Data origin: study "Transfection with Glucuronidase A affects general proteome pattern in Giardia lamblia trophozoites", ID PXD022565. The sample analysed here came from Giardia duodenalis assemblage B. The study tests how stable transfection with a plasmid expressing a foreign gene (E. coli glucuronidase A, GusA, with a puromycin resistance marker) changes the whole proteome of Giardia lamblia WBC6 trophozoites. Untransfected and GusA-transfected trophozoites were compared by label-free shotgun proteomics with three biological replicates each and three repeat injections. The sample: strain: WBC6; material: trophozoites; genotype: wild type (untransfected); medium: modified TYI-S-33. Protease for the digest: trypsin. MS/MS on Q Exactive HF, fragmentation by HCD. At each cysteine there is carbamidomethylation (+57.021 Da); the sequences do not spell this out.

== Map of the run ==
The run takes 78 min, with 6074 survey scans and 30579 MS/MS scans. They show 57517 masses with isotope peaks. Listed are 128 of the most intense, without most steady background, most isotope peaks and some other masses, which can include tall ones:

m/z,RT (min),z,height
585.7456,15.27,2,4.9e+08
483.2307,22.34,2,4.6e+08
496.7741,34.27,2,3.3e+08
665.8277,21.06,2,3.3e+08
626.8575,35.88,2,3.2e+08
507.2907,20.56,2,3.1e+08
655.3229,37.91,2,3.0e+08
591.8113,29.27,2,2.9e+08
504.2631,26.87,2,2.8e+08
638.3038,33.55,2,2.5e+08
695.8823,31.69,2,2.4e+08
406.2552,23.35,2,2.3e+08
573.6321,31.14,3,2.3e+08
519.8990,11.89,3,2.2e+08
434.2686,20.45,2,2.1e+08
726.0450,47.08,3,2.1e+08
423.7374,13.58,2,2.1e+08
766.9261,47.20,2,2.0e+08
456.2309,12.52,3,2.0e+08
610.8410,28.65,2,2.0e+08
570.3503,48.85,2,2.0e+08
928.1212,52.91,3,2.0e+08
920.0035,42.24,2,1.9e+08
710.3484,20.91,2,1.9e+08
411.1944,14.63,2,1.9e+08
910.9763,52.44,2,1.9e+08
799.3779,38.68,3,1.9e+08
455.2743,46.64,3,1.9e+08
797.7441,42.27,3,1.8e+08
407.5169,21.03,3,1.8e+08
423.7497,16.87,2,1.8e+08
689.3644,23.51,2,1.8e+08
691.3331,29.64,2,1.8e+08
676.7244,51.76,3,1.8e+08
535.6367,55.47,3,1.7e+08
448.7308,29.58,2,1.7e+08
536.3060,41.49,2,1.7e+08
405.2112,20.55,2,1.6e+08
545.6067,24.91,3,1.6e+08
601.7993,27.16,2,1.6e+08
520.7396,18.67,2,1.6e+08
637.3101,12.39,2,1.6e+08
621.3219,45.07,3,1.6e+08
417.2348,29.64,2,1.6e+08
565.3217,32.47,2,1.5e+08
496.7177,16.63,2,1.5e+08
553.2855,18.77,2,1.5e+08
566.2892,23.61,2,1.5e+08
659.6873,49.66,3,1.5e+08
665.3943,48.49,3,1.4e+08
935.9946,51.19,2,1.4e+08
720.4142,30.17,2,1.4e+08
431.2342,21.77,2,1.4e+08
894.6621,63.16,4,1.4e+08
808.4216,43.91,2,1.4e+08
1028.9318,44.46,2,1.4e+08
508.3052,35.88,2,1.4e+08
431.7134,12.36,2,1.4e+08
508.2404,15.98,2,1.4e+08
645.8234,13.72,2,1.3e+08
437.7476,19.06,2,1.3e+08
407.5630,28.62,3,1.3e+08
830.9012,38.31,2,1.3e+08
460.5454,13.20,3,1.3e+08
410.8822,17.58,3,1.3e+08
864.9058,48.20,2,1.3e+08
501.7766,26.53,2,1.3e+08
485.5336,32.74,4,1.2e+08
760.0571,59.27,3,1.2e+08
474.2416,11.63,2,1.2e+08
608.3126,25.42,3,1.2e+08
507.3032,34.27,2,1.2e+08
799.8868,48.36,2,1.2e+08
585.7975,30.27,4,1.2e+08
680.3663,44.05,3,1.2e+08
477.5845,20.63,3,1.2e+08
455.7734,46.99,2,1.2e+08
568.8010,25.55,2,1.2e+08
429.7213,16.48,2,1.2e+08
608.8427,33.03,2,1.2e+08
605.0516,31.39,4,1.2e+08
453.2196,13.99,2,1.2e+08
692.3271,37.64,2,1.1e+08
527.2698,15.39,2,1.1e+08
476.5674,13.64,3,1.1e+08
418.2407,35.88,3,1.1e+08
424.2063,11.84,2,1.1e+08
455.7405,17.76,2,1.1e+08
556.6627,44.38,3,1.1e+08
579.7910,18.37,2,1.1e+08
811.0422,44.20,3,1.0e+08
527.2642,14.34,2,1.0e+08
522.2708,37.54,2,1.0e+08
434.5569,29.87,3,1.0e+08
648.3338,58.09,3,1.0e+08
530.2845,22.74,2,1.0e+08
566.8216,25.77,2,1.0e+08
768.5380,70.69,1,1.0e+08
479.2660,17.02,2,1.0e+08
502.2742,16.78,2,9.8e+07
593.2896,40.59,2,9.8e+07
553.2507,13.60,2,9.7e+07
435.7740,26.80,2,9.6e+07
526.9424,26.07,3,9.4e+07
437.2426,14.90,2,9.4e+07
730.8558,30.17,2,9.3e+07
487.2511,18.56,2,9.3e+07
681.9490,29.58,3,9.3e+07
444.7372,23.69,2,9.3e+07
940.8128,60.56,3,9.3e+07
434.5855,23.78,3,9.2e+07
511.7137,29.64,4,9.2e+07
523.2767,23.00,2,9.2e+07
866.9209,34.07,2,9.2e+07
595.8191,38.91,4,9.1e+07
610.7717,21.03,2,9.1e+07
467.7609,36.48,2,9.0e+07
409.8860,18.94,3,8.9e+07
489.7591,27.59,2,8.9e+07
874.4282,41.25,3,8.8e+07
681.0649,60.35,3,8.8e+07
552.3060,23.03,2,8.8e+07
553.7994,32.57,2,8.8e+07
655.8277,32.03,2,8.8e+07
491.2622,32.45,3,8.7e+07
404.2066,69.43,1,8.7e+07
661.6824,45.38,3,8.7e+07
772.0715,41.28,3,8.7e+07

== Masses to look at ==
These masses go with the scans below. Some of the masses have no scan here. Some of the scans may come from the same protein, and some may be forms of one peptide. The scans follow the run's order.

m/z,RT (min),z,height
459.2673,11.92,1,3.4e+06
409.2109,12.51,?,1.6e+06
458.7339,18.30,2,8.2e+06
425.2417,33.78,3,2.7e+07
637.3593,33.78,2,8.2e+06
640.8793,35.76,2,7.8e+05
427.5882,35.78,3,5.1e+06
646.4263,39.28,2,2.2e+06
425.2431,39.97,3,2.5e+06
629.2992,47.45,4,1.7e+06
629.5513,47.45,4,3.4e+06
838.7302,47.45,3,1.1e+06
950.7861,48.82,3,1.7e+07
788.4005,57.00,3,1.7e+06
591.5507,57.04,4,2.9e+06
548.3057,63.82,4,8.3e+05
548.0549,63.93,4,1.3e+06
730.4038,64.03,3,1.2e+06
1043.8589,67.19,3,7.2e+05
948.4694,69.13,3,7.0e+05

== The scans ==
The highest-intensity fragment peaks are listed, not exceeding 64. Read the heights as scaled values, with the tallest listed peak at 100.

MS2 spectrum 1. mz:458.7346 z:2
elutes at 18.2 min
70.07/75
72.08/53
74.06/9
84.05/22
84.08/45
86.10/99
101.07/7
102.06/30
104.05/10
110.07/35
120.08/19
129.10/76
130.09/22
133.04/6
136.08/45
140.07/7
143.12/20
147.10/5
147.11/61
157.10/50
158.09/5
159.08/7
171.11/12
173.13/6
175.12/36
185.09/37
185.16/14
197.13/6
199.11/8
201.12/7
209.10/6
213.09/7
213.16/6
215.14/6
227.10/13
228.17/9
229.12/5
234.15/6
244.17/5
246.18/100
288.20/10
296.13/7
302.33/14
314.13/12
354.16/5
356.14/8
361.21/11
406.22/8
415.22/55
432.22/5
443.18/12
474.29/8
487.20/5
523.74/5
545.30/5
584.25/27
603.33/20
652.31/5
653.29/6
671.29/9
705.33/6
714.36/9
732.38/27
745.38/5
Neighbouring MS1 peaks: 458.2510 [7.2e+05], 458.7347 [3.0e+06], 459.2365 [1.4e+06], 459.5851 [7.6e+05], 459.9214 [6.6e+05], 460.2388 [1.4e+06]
Interpreted peaks:
147.11,y1 +K
246.18,y2 +V
361.21,y3 +D
474.29,y4 +I
603.33,y5 +E
732.38,y6 +E
415.22,y7^2 +P
185.09,b2 +SP
314.13,b3 +E
443.18,b4 +E
671.29,b6 +ID
129.10,y1-H2O
130.09,y1-NH3
228.17,y2-H2O
714.36,y6-H2O
406.22,y7-H2O^2
296.13,b3-H2O
157.10,a2
199.11,int(PE-CO)
201.12,int(ID-CO)
227.10,int(PE)
229.12,int(ID)
356.14,int(PEE)
584.25,int(PEEID)
70.07,P immonium
72.08,V immonium
84.05,E-H2O immonium
84.08,K-NH3 immonium
86.10,L/I immonium
102.06,E immonium
Sequences that fit:
- SPEEIDVK [almost certain]

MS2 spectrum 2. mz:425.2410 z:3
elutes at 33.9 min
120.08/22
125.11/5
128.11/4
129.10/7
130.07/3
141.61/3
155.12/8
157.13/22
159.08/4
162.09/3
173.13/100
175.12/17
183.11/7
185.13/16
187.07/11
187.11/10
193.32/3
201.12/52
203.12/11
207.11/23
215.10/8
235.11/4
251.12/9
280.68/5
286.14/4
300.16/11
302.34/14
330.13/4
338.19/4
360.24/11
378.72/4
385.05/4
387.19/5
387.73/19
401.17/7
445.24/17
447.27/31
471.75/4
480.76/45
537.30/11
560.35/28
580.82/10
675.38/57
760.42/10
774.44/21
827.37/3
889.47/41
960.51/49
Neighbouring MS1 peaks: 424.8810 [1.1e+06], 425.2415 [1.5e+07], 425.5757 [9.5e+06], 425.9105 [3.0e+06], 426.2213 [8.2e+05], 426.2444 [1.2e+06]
Interpreted peaks:
175.12,y1 +R
360.24,y3 +GK
447.27,y4 +S
560.35,y5 +L
280.68,y5^2
675.38,y6 +D
338.19,y6^2
774.44,y7 +V
387.73,y7^2
889.47,y8 +D
445.24,y8^2
960.51,y9 +A
480.76,y9^2
537.30,y10^2 +I
580.82,y11^2 +S
201.12,b2 +LS
378.72,y7-H2O^2
471.75,y9-H2O^2
183.11,b2-H2O
173.13,a2
157.13,int(IA-CO)
159.08,int(AD-CO)
185.13,int(IA)
187.07,int(AD)
187.11,int(DV-CO)
215.10,int(DV)
286.14,int(ADV)
300.16,int(IAD)
330.13,int(DVD)
387.19,int(SIAD)
401.17,int(ADVD)
Sequences that fit:
- LSIADVDLSGKR [almost certain]

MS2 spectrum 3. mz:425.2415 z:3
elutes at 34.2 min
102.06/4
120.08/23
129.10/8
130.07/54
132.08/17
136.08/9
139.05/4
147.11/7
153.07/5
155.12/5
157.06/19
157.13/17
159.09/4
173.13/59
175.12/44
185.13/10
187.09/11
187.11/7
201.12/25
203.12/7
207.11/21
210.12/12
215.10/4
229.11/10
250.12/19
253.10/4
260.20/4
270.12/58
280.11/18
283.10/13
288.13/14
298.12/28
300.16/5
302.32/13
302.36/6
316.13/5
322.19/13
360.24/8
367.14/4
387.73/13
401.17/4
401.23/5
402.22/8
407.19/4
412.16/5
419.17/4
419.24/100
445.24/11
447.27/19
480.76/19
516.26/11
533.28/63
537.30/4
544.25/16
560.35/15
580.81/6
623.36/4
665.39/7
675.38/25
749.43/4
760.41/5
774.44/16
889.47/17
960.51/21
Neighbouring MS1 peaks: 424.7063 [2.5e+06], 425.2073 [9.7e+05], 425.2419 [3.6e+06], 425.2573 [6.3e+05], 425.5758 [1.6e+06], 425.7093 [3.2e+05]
Same precursor as scan 2 and at about the same time. The peaks in common include scan 2's y7, y7^2, y8, y8^2, y9, y9^2, y10^2 and y11^2.
Interpreted peaks:
175.12,y1 +R
360.24,y3 +GK
447.27,y4 +S
560.35,y5 +L
675.38,y6 +D
774.44,y7 +V
387.73,y7^2
889.47,y8 +D
445.24,y8^2
960.51,y9 +A
480.76,y9^2
537.30,y10^2 +I
580.81,y11^2 +S
201.12,b2 +LS
173.13,a2
419.24,p-H2O^3
300.16,int(IAD)
401.17,int(ADVD)
Sequences that fit:
- LSIADVDLSGKR [almost certain]

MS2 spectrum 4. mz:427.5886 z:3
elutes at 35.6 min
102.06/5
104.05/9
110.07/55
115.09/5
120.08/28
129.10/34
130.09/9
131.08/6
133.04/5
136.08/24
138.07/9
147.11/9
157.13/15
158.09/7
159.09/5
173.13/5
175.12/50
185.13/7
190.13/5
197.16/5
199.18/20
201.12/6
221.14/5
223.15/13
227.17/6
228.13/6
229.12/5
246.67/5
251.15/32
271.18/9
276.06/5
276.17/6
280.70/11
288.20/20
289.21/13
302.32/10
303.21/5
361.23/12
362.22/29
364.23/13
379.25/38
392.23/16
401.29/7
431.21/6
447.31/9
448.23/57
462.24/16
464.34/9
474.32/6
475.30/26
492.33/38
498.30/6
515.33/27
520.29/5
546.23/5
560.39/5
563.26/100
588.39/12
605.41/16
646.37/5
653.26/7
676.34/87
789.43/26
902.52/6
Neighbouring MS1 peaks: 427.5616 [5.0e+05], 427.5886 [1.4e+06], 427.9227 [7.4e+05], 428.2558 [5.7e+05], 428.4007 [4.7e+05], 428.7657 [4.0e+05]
Interpreted peaks:
175.12,y1 +R
288.20,y2 +L
448.23,y3 +C
563.26,y4 +D
676.34,y5 +L
789.43,y6 +L
902.52,y7 +I
520.29,y8^2 +H
379.25,b3 +KLH
190.13,b3^2
492.33,b4 +I
246.67,b4^2
605.41,b5 +L
303.21,b5^2
158.09,y1-NH3
271.18,y2-NH3
431.21,y3-NH3
546.23,y4-NH3
361.23,b3-H2O
362.22,b3-NH3
474.32,b4-H2O
475.30,b4-NH3
588.39,b5-NH3
464.34,a4
199.18,int(IL-CO)
201.12,int(LD-CO)
223.15,int(LH-CO)
227.17,int(IL)
229.12,int(LD)
251.15,int(LH)
276.06,int(DC)
364.23,int(LHI)
110.07,H immonium
133.04,C(cam) immonium
Sequences that fit:
- KLHILLDCLR [almost certain]

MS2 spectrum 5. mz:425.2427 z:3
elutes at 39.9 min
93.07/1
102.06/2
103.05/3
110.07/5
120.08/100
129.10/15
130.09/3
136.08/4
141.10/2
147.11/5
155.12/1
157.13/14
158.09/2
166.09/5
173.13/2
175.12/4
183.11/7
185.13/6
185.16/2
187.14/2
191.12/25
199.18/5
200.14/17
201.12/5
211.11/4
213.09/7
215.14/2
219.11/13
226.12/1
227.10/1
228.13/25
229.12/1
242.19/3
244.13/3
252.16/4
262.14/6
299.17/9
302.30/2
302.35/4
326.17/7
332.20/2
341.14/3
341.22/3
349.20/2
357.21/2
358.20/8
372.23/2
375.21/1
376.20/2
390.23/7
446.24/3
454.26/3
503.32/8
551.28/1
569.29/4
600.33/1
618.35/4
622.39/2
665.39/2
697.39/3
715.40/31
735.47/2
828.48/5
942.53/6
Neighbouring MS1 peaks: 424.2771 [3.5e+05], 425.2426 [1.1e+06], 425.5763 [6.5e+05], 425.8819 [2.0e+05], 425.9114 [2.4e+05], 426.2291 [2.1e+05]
Interpreted peaks:
147.11,y1 +K
262.14,y2 +D
390.23,y3 +K
503.32,y4 +I
252.16,y4^2
618.35,y5 +D
715.40,y6 +P
358.20,y6^2
828.48,y7 +L
942.53,y8 +N
219.11,b2 +FA
332.20,b3 +I
446.24,b4 +N
129.10,y1-H2O
130.09,y1-NH3
244.13,y2-H2O
372.23,y3-H2O
600.33,y5-H2O
697.39,y6-H2O
349.20,y6-H2O^2
191.12,a2
157.13,int(AI-CO)
185.13,int(AI)
200.14,int(IN-CO)
201.12,int(DI-CO)
213.09,int(PD)
228.13,int(IN)
229.12,int(DI)
242.19,int(IK)
299.17,int(AIN)
326.17,int(LPD)
341.22,int(INL)
357.21,int(DIK)
454.26,int(PDIK)
569.29,int(PDIKD)
120.08,F immonium
Sequences that fit:
- FAINLPDIKDK [almost certain]

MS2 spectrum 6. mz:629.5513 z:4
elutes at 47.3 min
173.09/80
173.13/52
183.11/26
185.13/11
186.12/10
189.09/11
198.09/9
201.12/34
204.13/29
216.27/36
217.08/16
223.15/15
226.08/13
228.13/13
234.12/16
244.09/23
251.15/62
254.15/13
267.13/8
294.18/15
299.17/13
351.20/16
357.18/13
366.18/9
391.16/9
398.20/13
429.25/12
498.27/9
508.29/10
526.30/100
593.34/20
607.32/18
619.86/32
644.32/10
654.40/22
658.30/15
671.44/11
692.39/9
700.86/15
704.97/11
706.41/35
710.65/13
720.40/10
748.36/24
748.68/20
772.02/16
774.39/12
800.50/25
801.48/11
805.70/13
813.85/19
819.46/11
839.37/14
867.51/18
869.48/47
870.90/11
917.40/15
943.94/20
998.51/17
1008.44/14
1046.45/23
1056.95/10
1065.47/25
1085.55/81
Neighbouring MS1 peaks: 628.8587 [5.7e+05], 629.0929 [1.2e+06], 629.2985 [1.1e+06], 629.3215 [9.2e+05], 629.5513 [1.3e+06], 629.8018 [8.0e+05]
Interpreted peaks:
204.13,y2 +GK
351.20,y3 +F
498.27,y4 +F
658.30,y5 +C
917.40,y7 +CV
1046.45,y8 +E
813.85,y13^2
943.94,y15^2 +FL
1008.44,y16^2 +E
1065.47,y17^2 +N
710.65,y17^3
748.36,y18^3 +L
772.02,y19^3 +A
805.70,y20^3 +T
201.12,b2 +VT
186.12,y2-H2O
1056.95,y17-NH3^2
183.11,b2-H2O
254.15,b3-H2O
870.90,b15-NH3^2
173.13,a2
299.17,int(ALN)
357.18,int(LNE)
391.16,int(NEF)
Sequences that fit:
- VTALNEFLKEEGHECVCFFGK picked at isotope +1 [almost certain]

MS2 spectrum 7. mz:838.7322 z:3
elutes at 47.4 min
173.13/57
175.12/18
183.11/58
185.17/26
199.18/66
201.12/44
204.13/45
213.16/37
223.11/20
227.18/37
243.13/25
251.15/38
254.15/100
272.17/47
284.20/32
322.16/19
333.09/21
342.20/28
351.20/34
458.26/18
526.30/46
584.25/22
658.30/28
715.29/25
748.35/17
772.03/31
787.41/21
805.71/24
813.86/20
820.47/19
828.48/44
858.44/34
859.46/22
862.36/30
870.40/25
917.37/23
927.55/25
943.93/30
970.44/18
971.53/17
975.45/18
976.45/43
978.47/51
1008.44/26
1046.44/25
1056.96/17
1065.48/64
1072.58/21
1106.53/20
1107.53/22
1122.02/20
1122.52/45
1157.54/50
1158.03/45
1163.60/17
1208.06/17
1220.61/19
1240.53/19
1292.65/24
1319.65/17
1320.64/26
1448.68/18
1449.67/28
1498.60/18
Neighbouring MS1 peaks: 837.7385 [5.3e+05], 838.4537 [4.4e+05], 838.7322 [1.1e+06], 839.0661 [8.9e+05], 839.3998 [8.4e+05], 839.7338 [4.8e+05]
Interpreted peaks:
204.13,y2 +GK
351.20,y3 +F
658.30,y5 +CF
1046.44,y8 +ECV
1240.53,y10 +GH
1498.60,y12 +EE
813.86,y13^2 +K
870.40,y14^2 +L
943.93,y15^2 +F
1008.44,y16^2 +E
1065.48,y17^2 +N
1122.02,y18^2 +L
748.35,y18^3
1157.54,y19^2 +A
772.03,y19^3
1208.06,y20^2 +T
805.71,y20^3
201.12,b2 +VT
1056.96,y17-NH3^2
183.11,b2-H2O
254.15,b3-H2O
173.13,a2
1122.52,y18^2 iso1
Sequences that fit:
- VTALNEFLKEEGHECVCFFGK [almost certain]

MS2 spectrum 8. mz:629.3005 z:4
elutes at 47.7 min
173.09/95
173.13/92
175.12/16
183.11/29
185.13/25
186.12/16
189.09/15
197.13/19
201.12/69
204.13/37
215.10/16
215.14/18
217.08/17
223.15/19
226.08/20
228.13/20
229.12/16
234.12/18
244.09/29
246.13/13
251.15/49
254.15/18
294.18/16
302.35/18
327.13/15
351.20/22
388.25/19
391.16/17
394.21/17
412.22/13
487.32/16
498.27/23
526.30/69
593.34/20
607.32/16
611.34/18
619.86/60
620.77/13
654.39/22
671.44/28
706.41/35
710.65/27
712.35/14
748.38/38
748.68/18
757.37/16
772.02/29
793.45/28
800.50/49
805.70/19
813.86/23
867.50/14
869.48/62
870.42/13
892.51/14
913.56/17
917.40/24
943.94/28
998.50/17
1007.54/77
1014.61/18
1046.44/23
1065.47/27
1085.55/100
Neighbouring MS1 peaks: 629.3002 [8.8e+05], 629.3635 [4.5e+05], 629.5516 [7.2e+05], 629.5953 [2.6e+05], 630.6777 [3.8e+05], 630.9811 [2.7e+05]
The same neutral mass as scan 7, at another charge and at about the same time. Recurring here: scan 7's y2, y3, y8, y13^2, y15^2, y17^2, y19^3 and y20^3.
Interpreted peaks:
204.13,y2 +GK
351.20,y3 +F
498.27,y4 +F
757.37,y6 +VC
917.40,y7 +C
1046.44,y8 +E
620.77,y10^2 +GH
813.86,y13^2 +KEE
943.94,y15^2 +FL
1065.47,y17^2 +NE
710.65,y17^3
772.02,y19^3 +AL
805.70,y20^3 +T
201.12,b2 +VT
186.12,y2-H2O
183.11,b2-H2O
254.15,b3-H2O
173.13,a2
391.16,int(NEF)
Sequences that fit:
- VTALNEFLKEEGHECVCFFGK [almost certain]

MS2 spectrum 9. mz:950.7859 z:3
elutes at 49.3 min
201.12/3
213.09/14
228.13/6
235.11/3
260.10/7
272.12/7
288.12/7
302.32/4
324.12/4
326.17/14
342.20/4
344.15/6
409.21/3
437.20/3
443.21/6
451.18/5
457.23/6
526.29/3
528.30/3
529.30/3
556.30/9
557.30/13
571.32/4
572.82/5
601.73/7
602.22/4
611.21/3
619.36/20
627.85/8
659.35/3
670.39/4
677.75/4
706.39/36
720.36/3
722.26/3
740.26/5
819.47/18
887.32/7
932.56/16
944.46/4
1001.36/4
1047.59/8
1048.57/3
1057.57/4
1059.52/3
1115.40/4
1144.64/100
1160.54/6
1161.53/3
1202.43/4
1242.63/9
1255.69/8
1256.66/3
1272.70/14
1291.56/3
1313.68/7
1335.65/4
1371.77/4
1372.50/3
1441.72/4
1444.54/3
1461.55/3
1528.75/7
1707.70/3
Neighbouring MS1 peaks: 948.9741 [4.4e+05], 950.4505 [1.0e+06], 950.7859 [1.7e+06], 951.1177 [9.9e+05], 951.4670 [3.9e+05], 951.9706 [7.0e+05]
Interpreted peaks:
659.35,y5
1160.54,y10
1291.56,y11 +M
272.12,b3 +GVD
944.46,p-NH3^3
Sequences that fit:
- GVDFANVNLVIHYDMPDSSDAYLHR picked at isotope +2 [about even]

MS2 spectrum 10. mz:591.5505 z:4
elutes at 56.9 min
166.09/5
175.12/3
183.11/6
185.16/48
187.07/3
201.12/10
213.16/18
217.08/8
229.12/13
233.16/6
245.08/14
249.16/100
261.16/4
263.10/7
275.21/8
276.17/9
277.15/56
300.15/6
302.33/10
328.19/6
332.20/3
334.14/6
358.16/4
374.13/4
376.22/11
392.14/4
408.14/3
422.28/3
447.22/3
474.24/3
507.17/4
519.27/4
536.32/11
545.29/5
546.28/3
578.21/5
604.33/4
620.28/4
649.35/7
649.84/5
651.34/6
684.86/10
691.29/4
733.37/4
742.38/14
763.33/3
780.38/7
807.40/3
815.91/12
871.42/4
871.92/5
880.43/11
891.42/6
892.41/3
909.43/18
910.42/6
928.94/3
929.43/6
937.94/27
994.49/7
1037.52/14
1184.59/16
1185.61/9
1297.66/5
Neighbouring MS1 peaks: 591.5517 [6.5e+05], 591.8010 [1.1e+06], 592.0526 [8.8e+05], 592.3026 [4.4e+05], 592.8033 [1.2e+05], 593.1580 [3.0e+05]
Interpreted peaks:
275.21,y2 +KK
422.28,y3 +F
536.32,y4 +N
651.34,y5 +D
780.38,y6 +E
909.43,y7 +E
1037.52,y8 +K
519.27,y8^2
1184.59,y9 +F
1297.66,y10 +L
649.35,y10^2
684.86,y11^2 +A
742.38,y12^2 +D
815.91,y13^2 +F
937.94,y15^2 +DE
994.49,y16^2 +L
277.15,b2 +YL
376.22,b3 +V
604.33,b5 +LD
733.37,b6 +E
880.43,b7 +F
891.42,y7-H2O
892.41,y7-NH3
807.40,y13-NH3^2
871.42,y14-H2O^2
871.92,y14-NH3^2
928.94,y15-H2O^2
929.43,y15-NH3^2
249.16,a2
185.16,int(LV-CO)
187.07,int(DA)
201.12,int(LD-CO)
213.16,int(LV)
217.08,int(DE-CO)
229.12,int(LD)
233.16,int(LF-CO)
245.08,int(DE)
261.16,int(LF)
263.10,int(FD)
276.17,int(FK)
300.15,int(DAL)
328.19,int(VLD)
332.20,int(ALF)
334.14,int(FDA)
358.16,int(LDE)
374.13,int(DEF-H2O)
392.14,int(DEF)
447.22,int(FDAL)
507.17,int(DEFD)
Sequences that fit:
- YLVLDEFDALFKEEDNFKK [almost certain]

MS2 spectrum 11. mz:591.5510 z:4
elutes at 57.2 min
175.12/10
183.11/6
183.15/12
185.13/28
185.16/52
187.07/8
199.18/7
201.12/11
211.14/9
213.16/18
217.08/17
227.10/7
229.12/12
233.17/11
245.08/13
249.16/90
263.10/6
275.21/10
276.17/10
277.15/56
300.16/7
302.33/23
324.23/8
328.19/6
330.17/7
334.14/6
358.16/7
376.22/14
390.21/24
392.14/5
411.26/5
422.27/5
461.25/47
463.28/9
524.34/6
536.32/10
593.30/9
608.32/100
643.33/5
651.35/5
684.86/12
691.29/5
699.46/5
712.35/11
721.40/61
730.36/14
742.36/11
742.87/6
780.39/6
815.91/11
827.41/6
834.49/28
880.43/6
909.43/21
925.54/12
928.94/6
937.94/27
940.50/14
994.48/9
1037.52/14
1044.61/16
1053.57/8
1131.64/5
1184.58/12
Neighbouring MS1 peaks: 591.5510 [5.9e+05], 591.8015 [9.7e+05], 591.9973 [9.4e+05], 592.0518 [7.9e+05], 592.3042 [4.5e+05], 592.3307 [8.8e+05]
The same precursor as scan 10 and at about the same time. Shared peaks include that scan's y6, y7, y8, y9, y11^2, y13^2, y15^2 and y16^2.
Interpreted peaks:
275.21,y2 +KK
422.27,y3 +F
536.32,y4 +N
651.35,y5 +D
780.39,y6 +E
909.43,y7 +E
1037.52,y8 +K
1184.58,y9 +F
684.86,y11^2 +AL
815.91,y13^2 +FD
937.94,y15^2 +DE
994.48,y16^2 +L
277.15,b2 +YL
376.22,b3 +V
880.43,b7
928.94,y15-H2O^2
249.16,a2
300.16,int(DAL)
328.19,int(VLD)
334.14,int(FDA)
358.16,int(LDE)
392.14,int(DEF)
Sequences that fit:
- YLVLDEFDALFKEEDNFKK [almost certain]

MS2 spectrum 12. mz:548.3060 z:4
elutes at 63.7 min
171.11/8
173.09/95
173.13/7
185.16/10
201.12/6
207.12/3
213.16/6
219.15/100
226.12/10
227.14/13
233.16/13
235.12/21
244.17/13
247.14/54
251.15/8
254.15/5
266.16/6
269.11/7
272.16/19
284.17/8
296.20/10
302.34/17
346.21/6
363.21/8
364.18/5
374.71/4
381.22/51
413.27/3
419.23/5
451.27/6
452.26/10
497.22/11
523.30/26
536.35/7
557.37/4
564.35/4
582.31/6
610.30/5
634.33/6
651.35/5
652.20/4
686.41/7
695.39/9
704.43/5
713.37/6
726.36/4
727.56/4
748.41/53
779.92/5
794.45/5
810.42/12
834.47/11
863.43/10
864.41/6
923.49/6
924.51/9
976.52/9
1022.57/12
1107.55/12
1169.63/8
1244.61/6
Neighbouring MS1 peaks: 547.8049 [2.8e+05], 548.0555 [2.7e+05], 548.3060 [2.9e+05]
Interpreted peaks:
284.17,y2 +HK
381.22,y3 +P
452.26,y4 +A
523.30,y5 +A
651.35,y6 +Q
748.41,y7 +P
374.71,y7^2
863.43,y8 +D
976.52,y9 +I
1107.55,y10 +M
1244.61,y11 +H
173.09,b2 +TA
272.16,b3 +V
419.23,b4 +F
266.16,y2-H2O
363.21,y3-H2O
634.33,y6-NH3
254.15,b3-H2O
244.17,a3
171.11,int(AV)
173.13,int(LS-CO)
185.16,int(VL-CO)
201.12,int(LS)
207.12,int(PH-CO)
213.16,int(VL)
219.15,int(VF-CO)
226.12,int(PQ)
235.12,int(PH)
247.14,int(VF)
251.15,int(LH)
269.11,int(HM)
346.21,int(VFV)
413.27,int(VLSL)
451.27,int(SLLH)
497.22,int(HMID)
Sequences that fit:
- TAVFVLSLLHMIDPQAAPHK picked at isotope +2 [almost certain]

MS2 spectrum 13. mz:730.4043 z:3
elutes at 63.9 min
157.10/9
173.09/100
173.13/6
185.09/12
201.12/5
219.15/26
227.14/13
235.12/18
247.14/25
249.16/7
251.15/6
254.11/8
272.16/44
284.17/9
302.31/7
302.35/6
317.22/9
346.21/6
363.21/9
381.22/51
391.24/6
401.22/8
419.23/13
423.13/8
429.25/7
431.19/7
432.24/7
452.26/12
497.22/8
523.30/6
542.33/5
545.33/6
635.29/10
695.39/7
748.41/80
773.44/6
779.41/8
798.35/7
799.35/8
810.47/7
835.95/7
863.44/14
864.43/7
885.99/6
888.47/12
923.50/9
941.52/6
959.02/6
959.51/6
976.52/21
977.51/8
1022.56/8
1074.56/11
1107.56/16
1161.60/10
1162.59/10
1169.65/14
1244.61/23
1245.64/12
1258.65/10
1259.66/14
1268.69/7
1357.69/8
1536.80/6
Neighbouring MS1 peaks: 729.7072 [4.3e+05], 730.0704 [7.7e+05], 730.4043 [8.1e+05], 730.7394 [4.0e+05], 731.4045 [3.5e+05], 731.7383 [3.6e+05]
Interpreted peaks:
284.17,y2 +HK
381.22,y3 +P
452.26,y4 +A
523.30,y5 +A
748.41,y7 +PQ
863.44,y8 +D
976.52,y9 +I
1107.56,y10 +M
1244.61,y11 +H
779.41,y14^2 +SLL
835.95,y15^2 +L
959.02,y17^2 +FV
173.09,b2 +TA
272.16,b3 +V
419.23,b4 +F
363.21,y3-H2O
401.22,b4-H2O
391.24,a4
173.13,int(LS-CO)
201.12,int(LS)
219.15,int(VF-CO)
235.12,int(PH)
247.14,int(VF)
251.15,int(LH)
346.21,int(VFV)
497.22,int(HMID)
Sequences that fit:
- TAVFVLSLLHMIDPQAAPHK picked at isotope +1 [almost certain]

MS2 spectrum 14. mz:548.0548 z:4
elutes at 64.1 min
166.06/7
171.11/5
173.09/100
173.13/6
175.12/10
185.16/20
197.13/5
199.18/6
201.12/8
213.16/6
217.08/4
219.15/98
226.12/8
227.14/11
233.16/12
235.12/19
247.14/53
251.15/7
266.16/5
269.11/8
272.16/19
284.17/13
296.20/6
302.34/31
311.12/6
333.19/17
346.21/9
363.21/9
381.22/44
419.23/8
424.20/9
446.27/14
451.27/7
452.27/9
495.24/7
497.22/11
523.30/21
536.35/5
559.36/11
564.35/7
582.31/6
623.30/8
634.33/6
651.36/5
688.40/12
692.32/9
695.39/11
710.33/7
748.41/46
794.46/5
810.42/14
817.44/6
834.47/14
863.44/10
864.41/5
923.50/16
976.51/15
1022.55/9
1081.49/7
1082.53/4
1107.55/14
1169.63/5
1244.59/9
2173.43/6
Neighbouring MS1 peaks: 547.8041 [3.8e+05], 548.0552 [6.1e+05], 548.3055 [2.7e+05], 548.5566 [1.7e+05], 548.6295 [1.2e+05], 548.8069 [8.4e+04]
Interpreted peaks:
284.17,y2 +HK
381.22,y3 +P
452.27,y4 +A
523.30,y5 +A
651.36,y6 +Q
748.41,y7 +P
863.44,y8 +D
976.51,y9 +I
1107.55,y10 +M
173.09,b2 +TA
272.16,b3 +V
419.23,b4 +F
266.16,y2-H2O
363.21,y3-H2O
634.33,y6-NH3
346.21,int(VFV)
451.27,int(SLLH)
497.22,int(HMID)
Sequences that fit:
- TAVFVLSLLHMIDPQAAPHK picked at isotope +1 [almost certain]

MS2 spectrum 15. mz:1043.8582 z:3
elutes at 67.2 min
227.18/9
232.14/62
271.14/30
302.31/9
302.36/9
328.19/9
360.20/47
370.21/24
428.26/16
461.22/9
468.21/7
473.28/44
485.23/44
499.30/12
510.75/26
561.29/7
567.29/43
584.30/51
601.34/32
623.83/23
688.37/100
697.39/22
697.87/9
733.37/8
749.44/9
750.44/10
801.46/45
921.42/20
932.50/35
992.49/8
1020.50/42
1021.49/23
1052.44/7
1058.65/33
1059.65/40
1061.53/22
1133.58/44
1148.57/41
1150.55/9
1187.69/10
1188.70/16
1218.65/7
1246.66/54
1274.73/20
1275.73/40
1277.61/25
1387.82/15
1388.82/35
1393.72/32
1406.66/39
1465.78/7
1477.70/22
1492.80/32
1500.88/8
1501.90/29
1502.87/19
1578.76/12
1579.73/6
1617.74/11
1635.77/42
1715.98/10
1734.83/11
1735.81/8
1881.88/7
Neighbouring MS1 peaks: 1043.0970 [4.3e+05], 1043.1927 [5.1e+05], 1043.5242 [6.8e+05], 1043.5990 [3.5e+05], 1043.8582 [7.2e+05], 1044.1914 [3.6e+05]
Interpreted peaks:
232.14,y2 +GR
360.20,y3 +Q
473.28,y4 +I
601.34,y5 +Q
688.37,y6 +S
801.46,y7 +L
932.50,y8 +M
1061.53,y9 +E
1148.57,y10 +S
1277.61,y11 +E
1406.66,y12 +E
1477.70,y13 +A
1578.76,y14 +T
1635.77,y15 +G
1734.83,y16 +V
1881.88,y17 +F
561.29,b5
733.37,b7 +TA
921.42,b9 +GM
461.22,b9^2
1020.50,b10 +V
510.75,b10^2
1133.58,b11 +L
567.29,b11^2
1246.66,b12 +L
623.83,b12^2
1393.72,b13 +F
1492.80,b14 +V
1617.74,y15-H2O
992.49,a10
227.18,int(LL)
370.21,int(QIQ)
Sequences that fit:
- AGRFETAGMVLLFVGTAEESEMLSQIQGR picked at isotope +2 [almost certain]

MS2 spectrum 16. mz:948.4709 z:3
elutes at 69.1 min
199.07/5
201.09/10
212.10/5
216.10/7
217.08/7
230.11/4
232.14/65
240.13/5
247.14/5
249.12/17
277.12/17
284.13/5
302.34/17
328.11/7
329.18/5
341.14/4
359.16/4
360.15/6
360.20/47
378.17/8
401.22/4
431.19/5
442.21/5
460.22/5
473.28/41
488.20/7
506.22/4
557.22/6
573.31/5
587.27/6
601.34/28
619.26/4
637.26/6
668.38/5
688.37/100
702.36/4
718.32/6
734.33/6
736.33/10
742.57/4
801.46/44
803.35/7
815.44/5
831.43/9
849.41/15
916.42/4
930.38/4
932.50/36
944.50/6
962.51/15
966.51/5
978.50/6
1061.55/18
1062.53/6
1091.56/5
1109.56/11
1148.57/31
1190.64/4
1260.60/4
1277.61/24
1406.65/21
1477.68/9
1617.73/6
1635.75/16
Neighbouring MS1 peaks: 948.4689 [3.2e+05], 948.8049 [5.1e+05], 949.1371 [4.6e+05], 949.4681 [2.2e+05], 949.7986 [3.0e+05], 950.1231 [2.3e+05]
Interpreted peaks:
232.14,y2 +GR
360.20,y3 +Q
473.28,y4 +I
601.34,y5 +Q
688.37,y6 +S
801.46,y7 +L
932.50,y8 +M
1061.55,y9 +E
1148.57,y10 +S
1277.61,y11 +E
1406.65,y12 +E
1477.68,y13 +A
1635.75,y15 +GT
277.12,b2 +FE
378.17,b3 +T
506.22,b5 +AG
637.26,b6 +M
736.33,b7 +V
849.41,b8 +L
962.51,b9 +L
1109.56,b10 +F
1260.60,y11-NH3
1617.73,y15-H2O
360.15,b3-H2O
431.19,b4-H2O
619.26,b6-H2O
718.32,b7-H2O
944.50,b9-H2O
1091.56,b10-H2O
1190.64,b11-H2O
249.12,a2
199.07,int(ES-H2O)
201.09,int(AE)
212.10,int(TAG-H2O)
216.10,int(SQ)
217.08,int(ES)
230.11,int(TAG)
247.14,int(FV)
329.18,int(LSQ)
401.22,int(GMVL)
460.22,int(MLSQ)
Sequences that fit:
- FETAGMVLLFVGTAEESEMLSQIQGR [almost certain]

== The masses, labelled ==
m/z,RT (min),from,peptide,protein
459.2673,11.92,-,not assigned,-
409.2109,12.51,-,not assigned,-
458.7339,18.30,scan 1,SPEEIDVK,Superfamily II DNA and RNA helicase/ p47/ ATP-dependent (A0A132NMU3)
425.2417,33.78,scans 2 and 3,LSIADVDLSGKR,Phosphoglycerate kinase (A0A132NYP6)
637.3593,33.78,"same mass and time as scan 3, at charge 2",LSIADVDLSGKR,Phosphoglycerate kinase (A0A132NYP6)
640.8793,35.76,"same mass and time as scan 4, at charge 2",KLHILLDCLR,Superfamily II DNA and RNA helicase/ p47/ ATP-dependent (A0A132NMU3)
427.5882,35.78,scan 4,KLHILLDCLR,Superfamily II DNA and RNA helicase/ p47/ ATP-dependent (A0A132NMU3)
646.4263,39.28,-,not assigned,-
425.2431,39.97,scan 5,FAINLPDIKDK,Superfamily II DNA and RNA helicase/ p47/ ATP-dependent (A0A132NMU3)
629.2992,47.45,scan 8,VTALNEFLKEEGHECVCFFGK,Superfamily II DNA and RNA helicase/ p47/ ATP-dependent (A0A132NMU3)
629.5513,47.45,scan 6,VTALNEFLKEEGHECVCFFGK picked at isotope +1,Superfamily II DNA and RNA helicase/ p47/ ATP-dependent (A0A132NMU3)
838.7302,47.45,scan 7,VTALNEFLKEEGHECVCFFGK,Superfamily II DNA and RNA helicase/ p47/ ATP-dependent (A0A132NMU3)
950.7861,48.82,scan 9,GVDFANVNLVIHYDMPDSSDAYLHR picked at isotope +2 (uncertain),"Superfamily II DNA and RNA helicase/ p47/ ATP-dependent (A0A132NMU3), if the peptide is right"
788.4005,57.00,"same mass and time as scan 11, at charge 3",YLVLDEFDALFKEEDNFKK,Superfamily II DNA and RNA helicase/ p47/ ATP-dependent (A0A132NMU3)
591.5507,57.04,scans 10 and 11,YLVLDEFDALFKEEDNFKK,Superfamily II DNA and RNA helicase/ p47/ ATP-dependent (A0A132NMU3)
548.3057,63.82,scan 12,TAVFVLSLLHMIDPQAAPHK picked at isotope +2,Superfamily II DNA and RNA helicase/ p47/ ATP-dependent (A0A132NMU3)
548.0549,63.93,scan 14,TAVFVLSLLHMIDPQAAPHK picked at isotope +1,Superfamily II DNA and RNA helicase/ p47/ ATP-dependent (A0A132NMU3)
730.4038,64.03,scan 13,TAVFVLSLLHMIDPQAAPHK picked at isotope +1,Superfamily II DNA and RNA helicase/ p47/ ATP-dependent (A0A132NMU3)
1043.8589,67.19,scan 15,AGRFETAGMVLLFVGTAEESEMLSQIQGR picked at isotope +2,Superfamily II DNA and RNA helicase/ p47/ ATP-dependent (A0A132NMU3)
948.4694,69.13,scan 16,FETAGMVLLFVGTAEESEMLSQIQGR,Superfamily II DNA and RNA helicase/ p47/ ATP-dependent (A0A132NMU3)

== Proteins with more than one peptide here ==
- Scans 1, 4, 5, 6, 7, 8, 10, 11, 12, 13, 14, 15 and 16: 8 peptides of Superfamily II DNA and RNA helicase/ p47/ ATP-dependent (QR46_4623, A0A132NMU3). These scans cover residues 316-335, 358-368, 416-434, 498-507, 524-544, 602-630 and 640-647 of its 653 residues. Scan 9 may belong here too.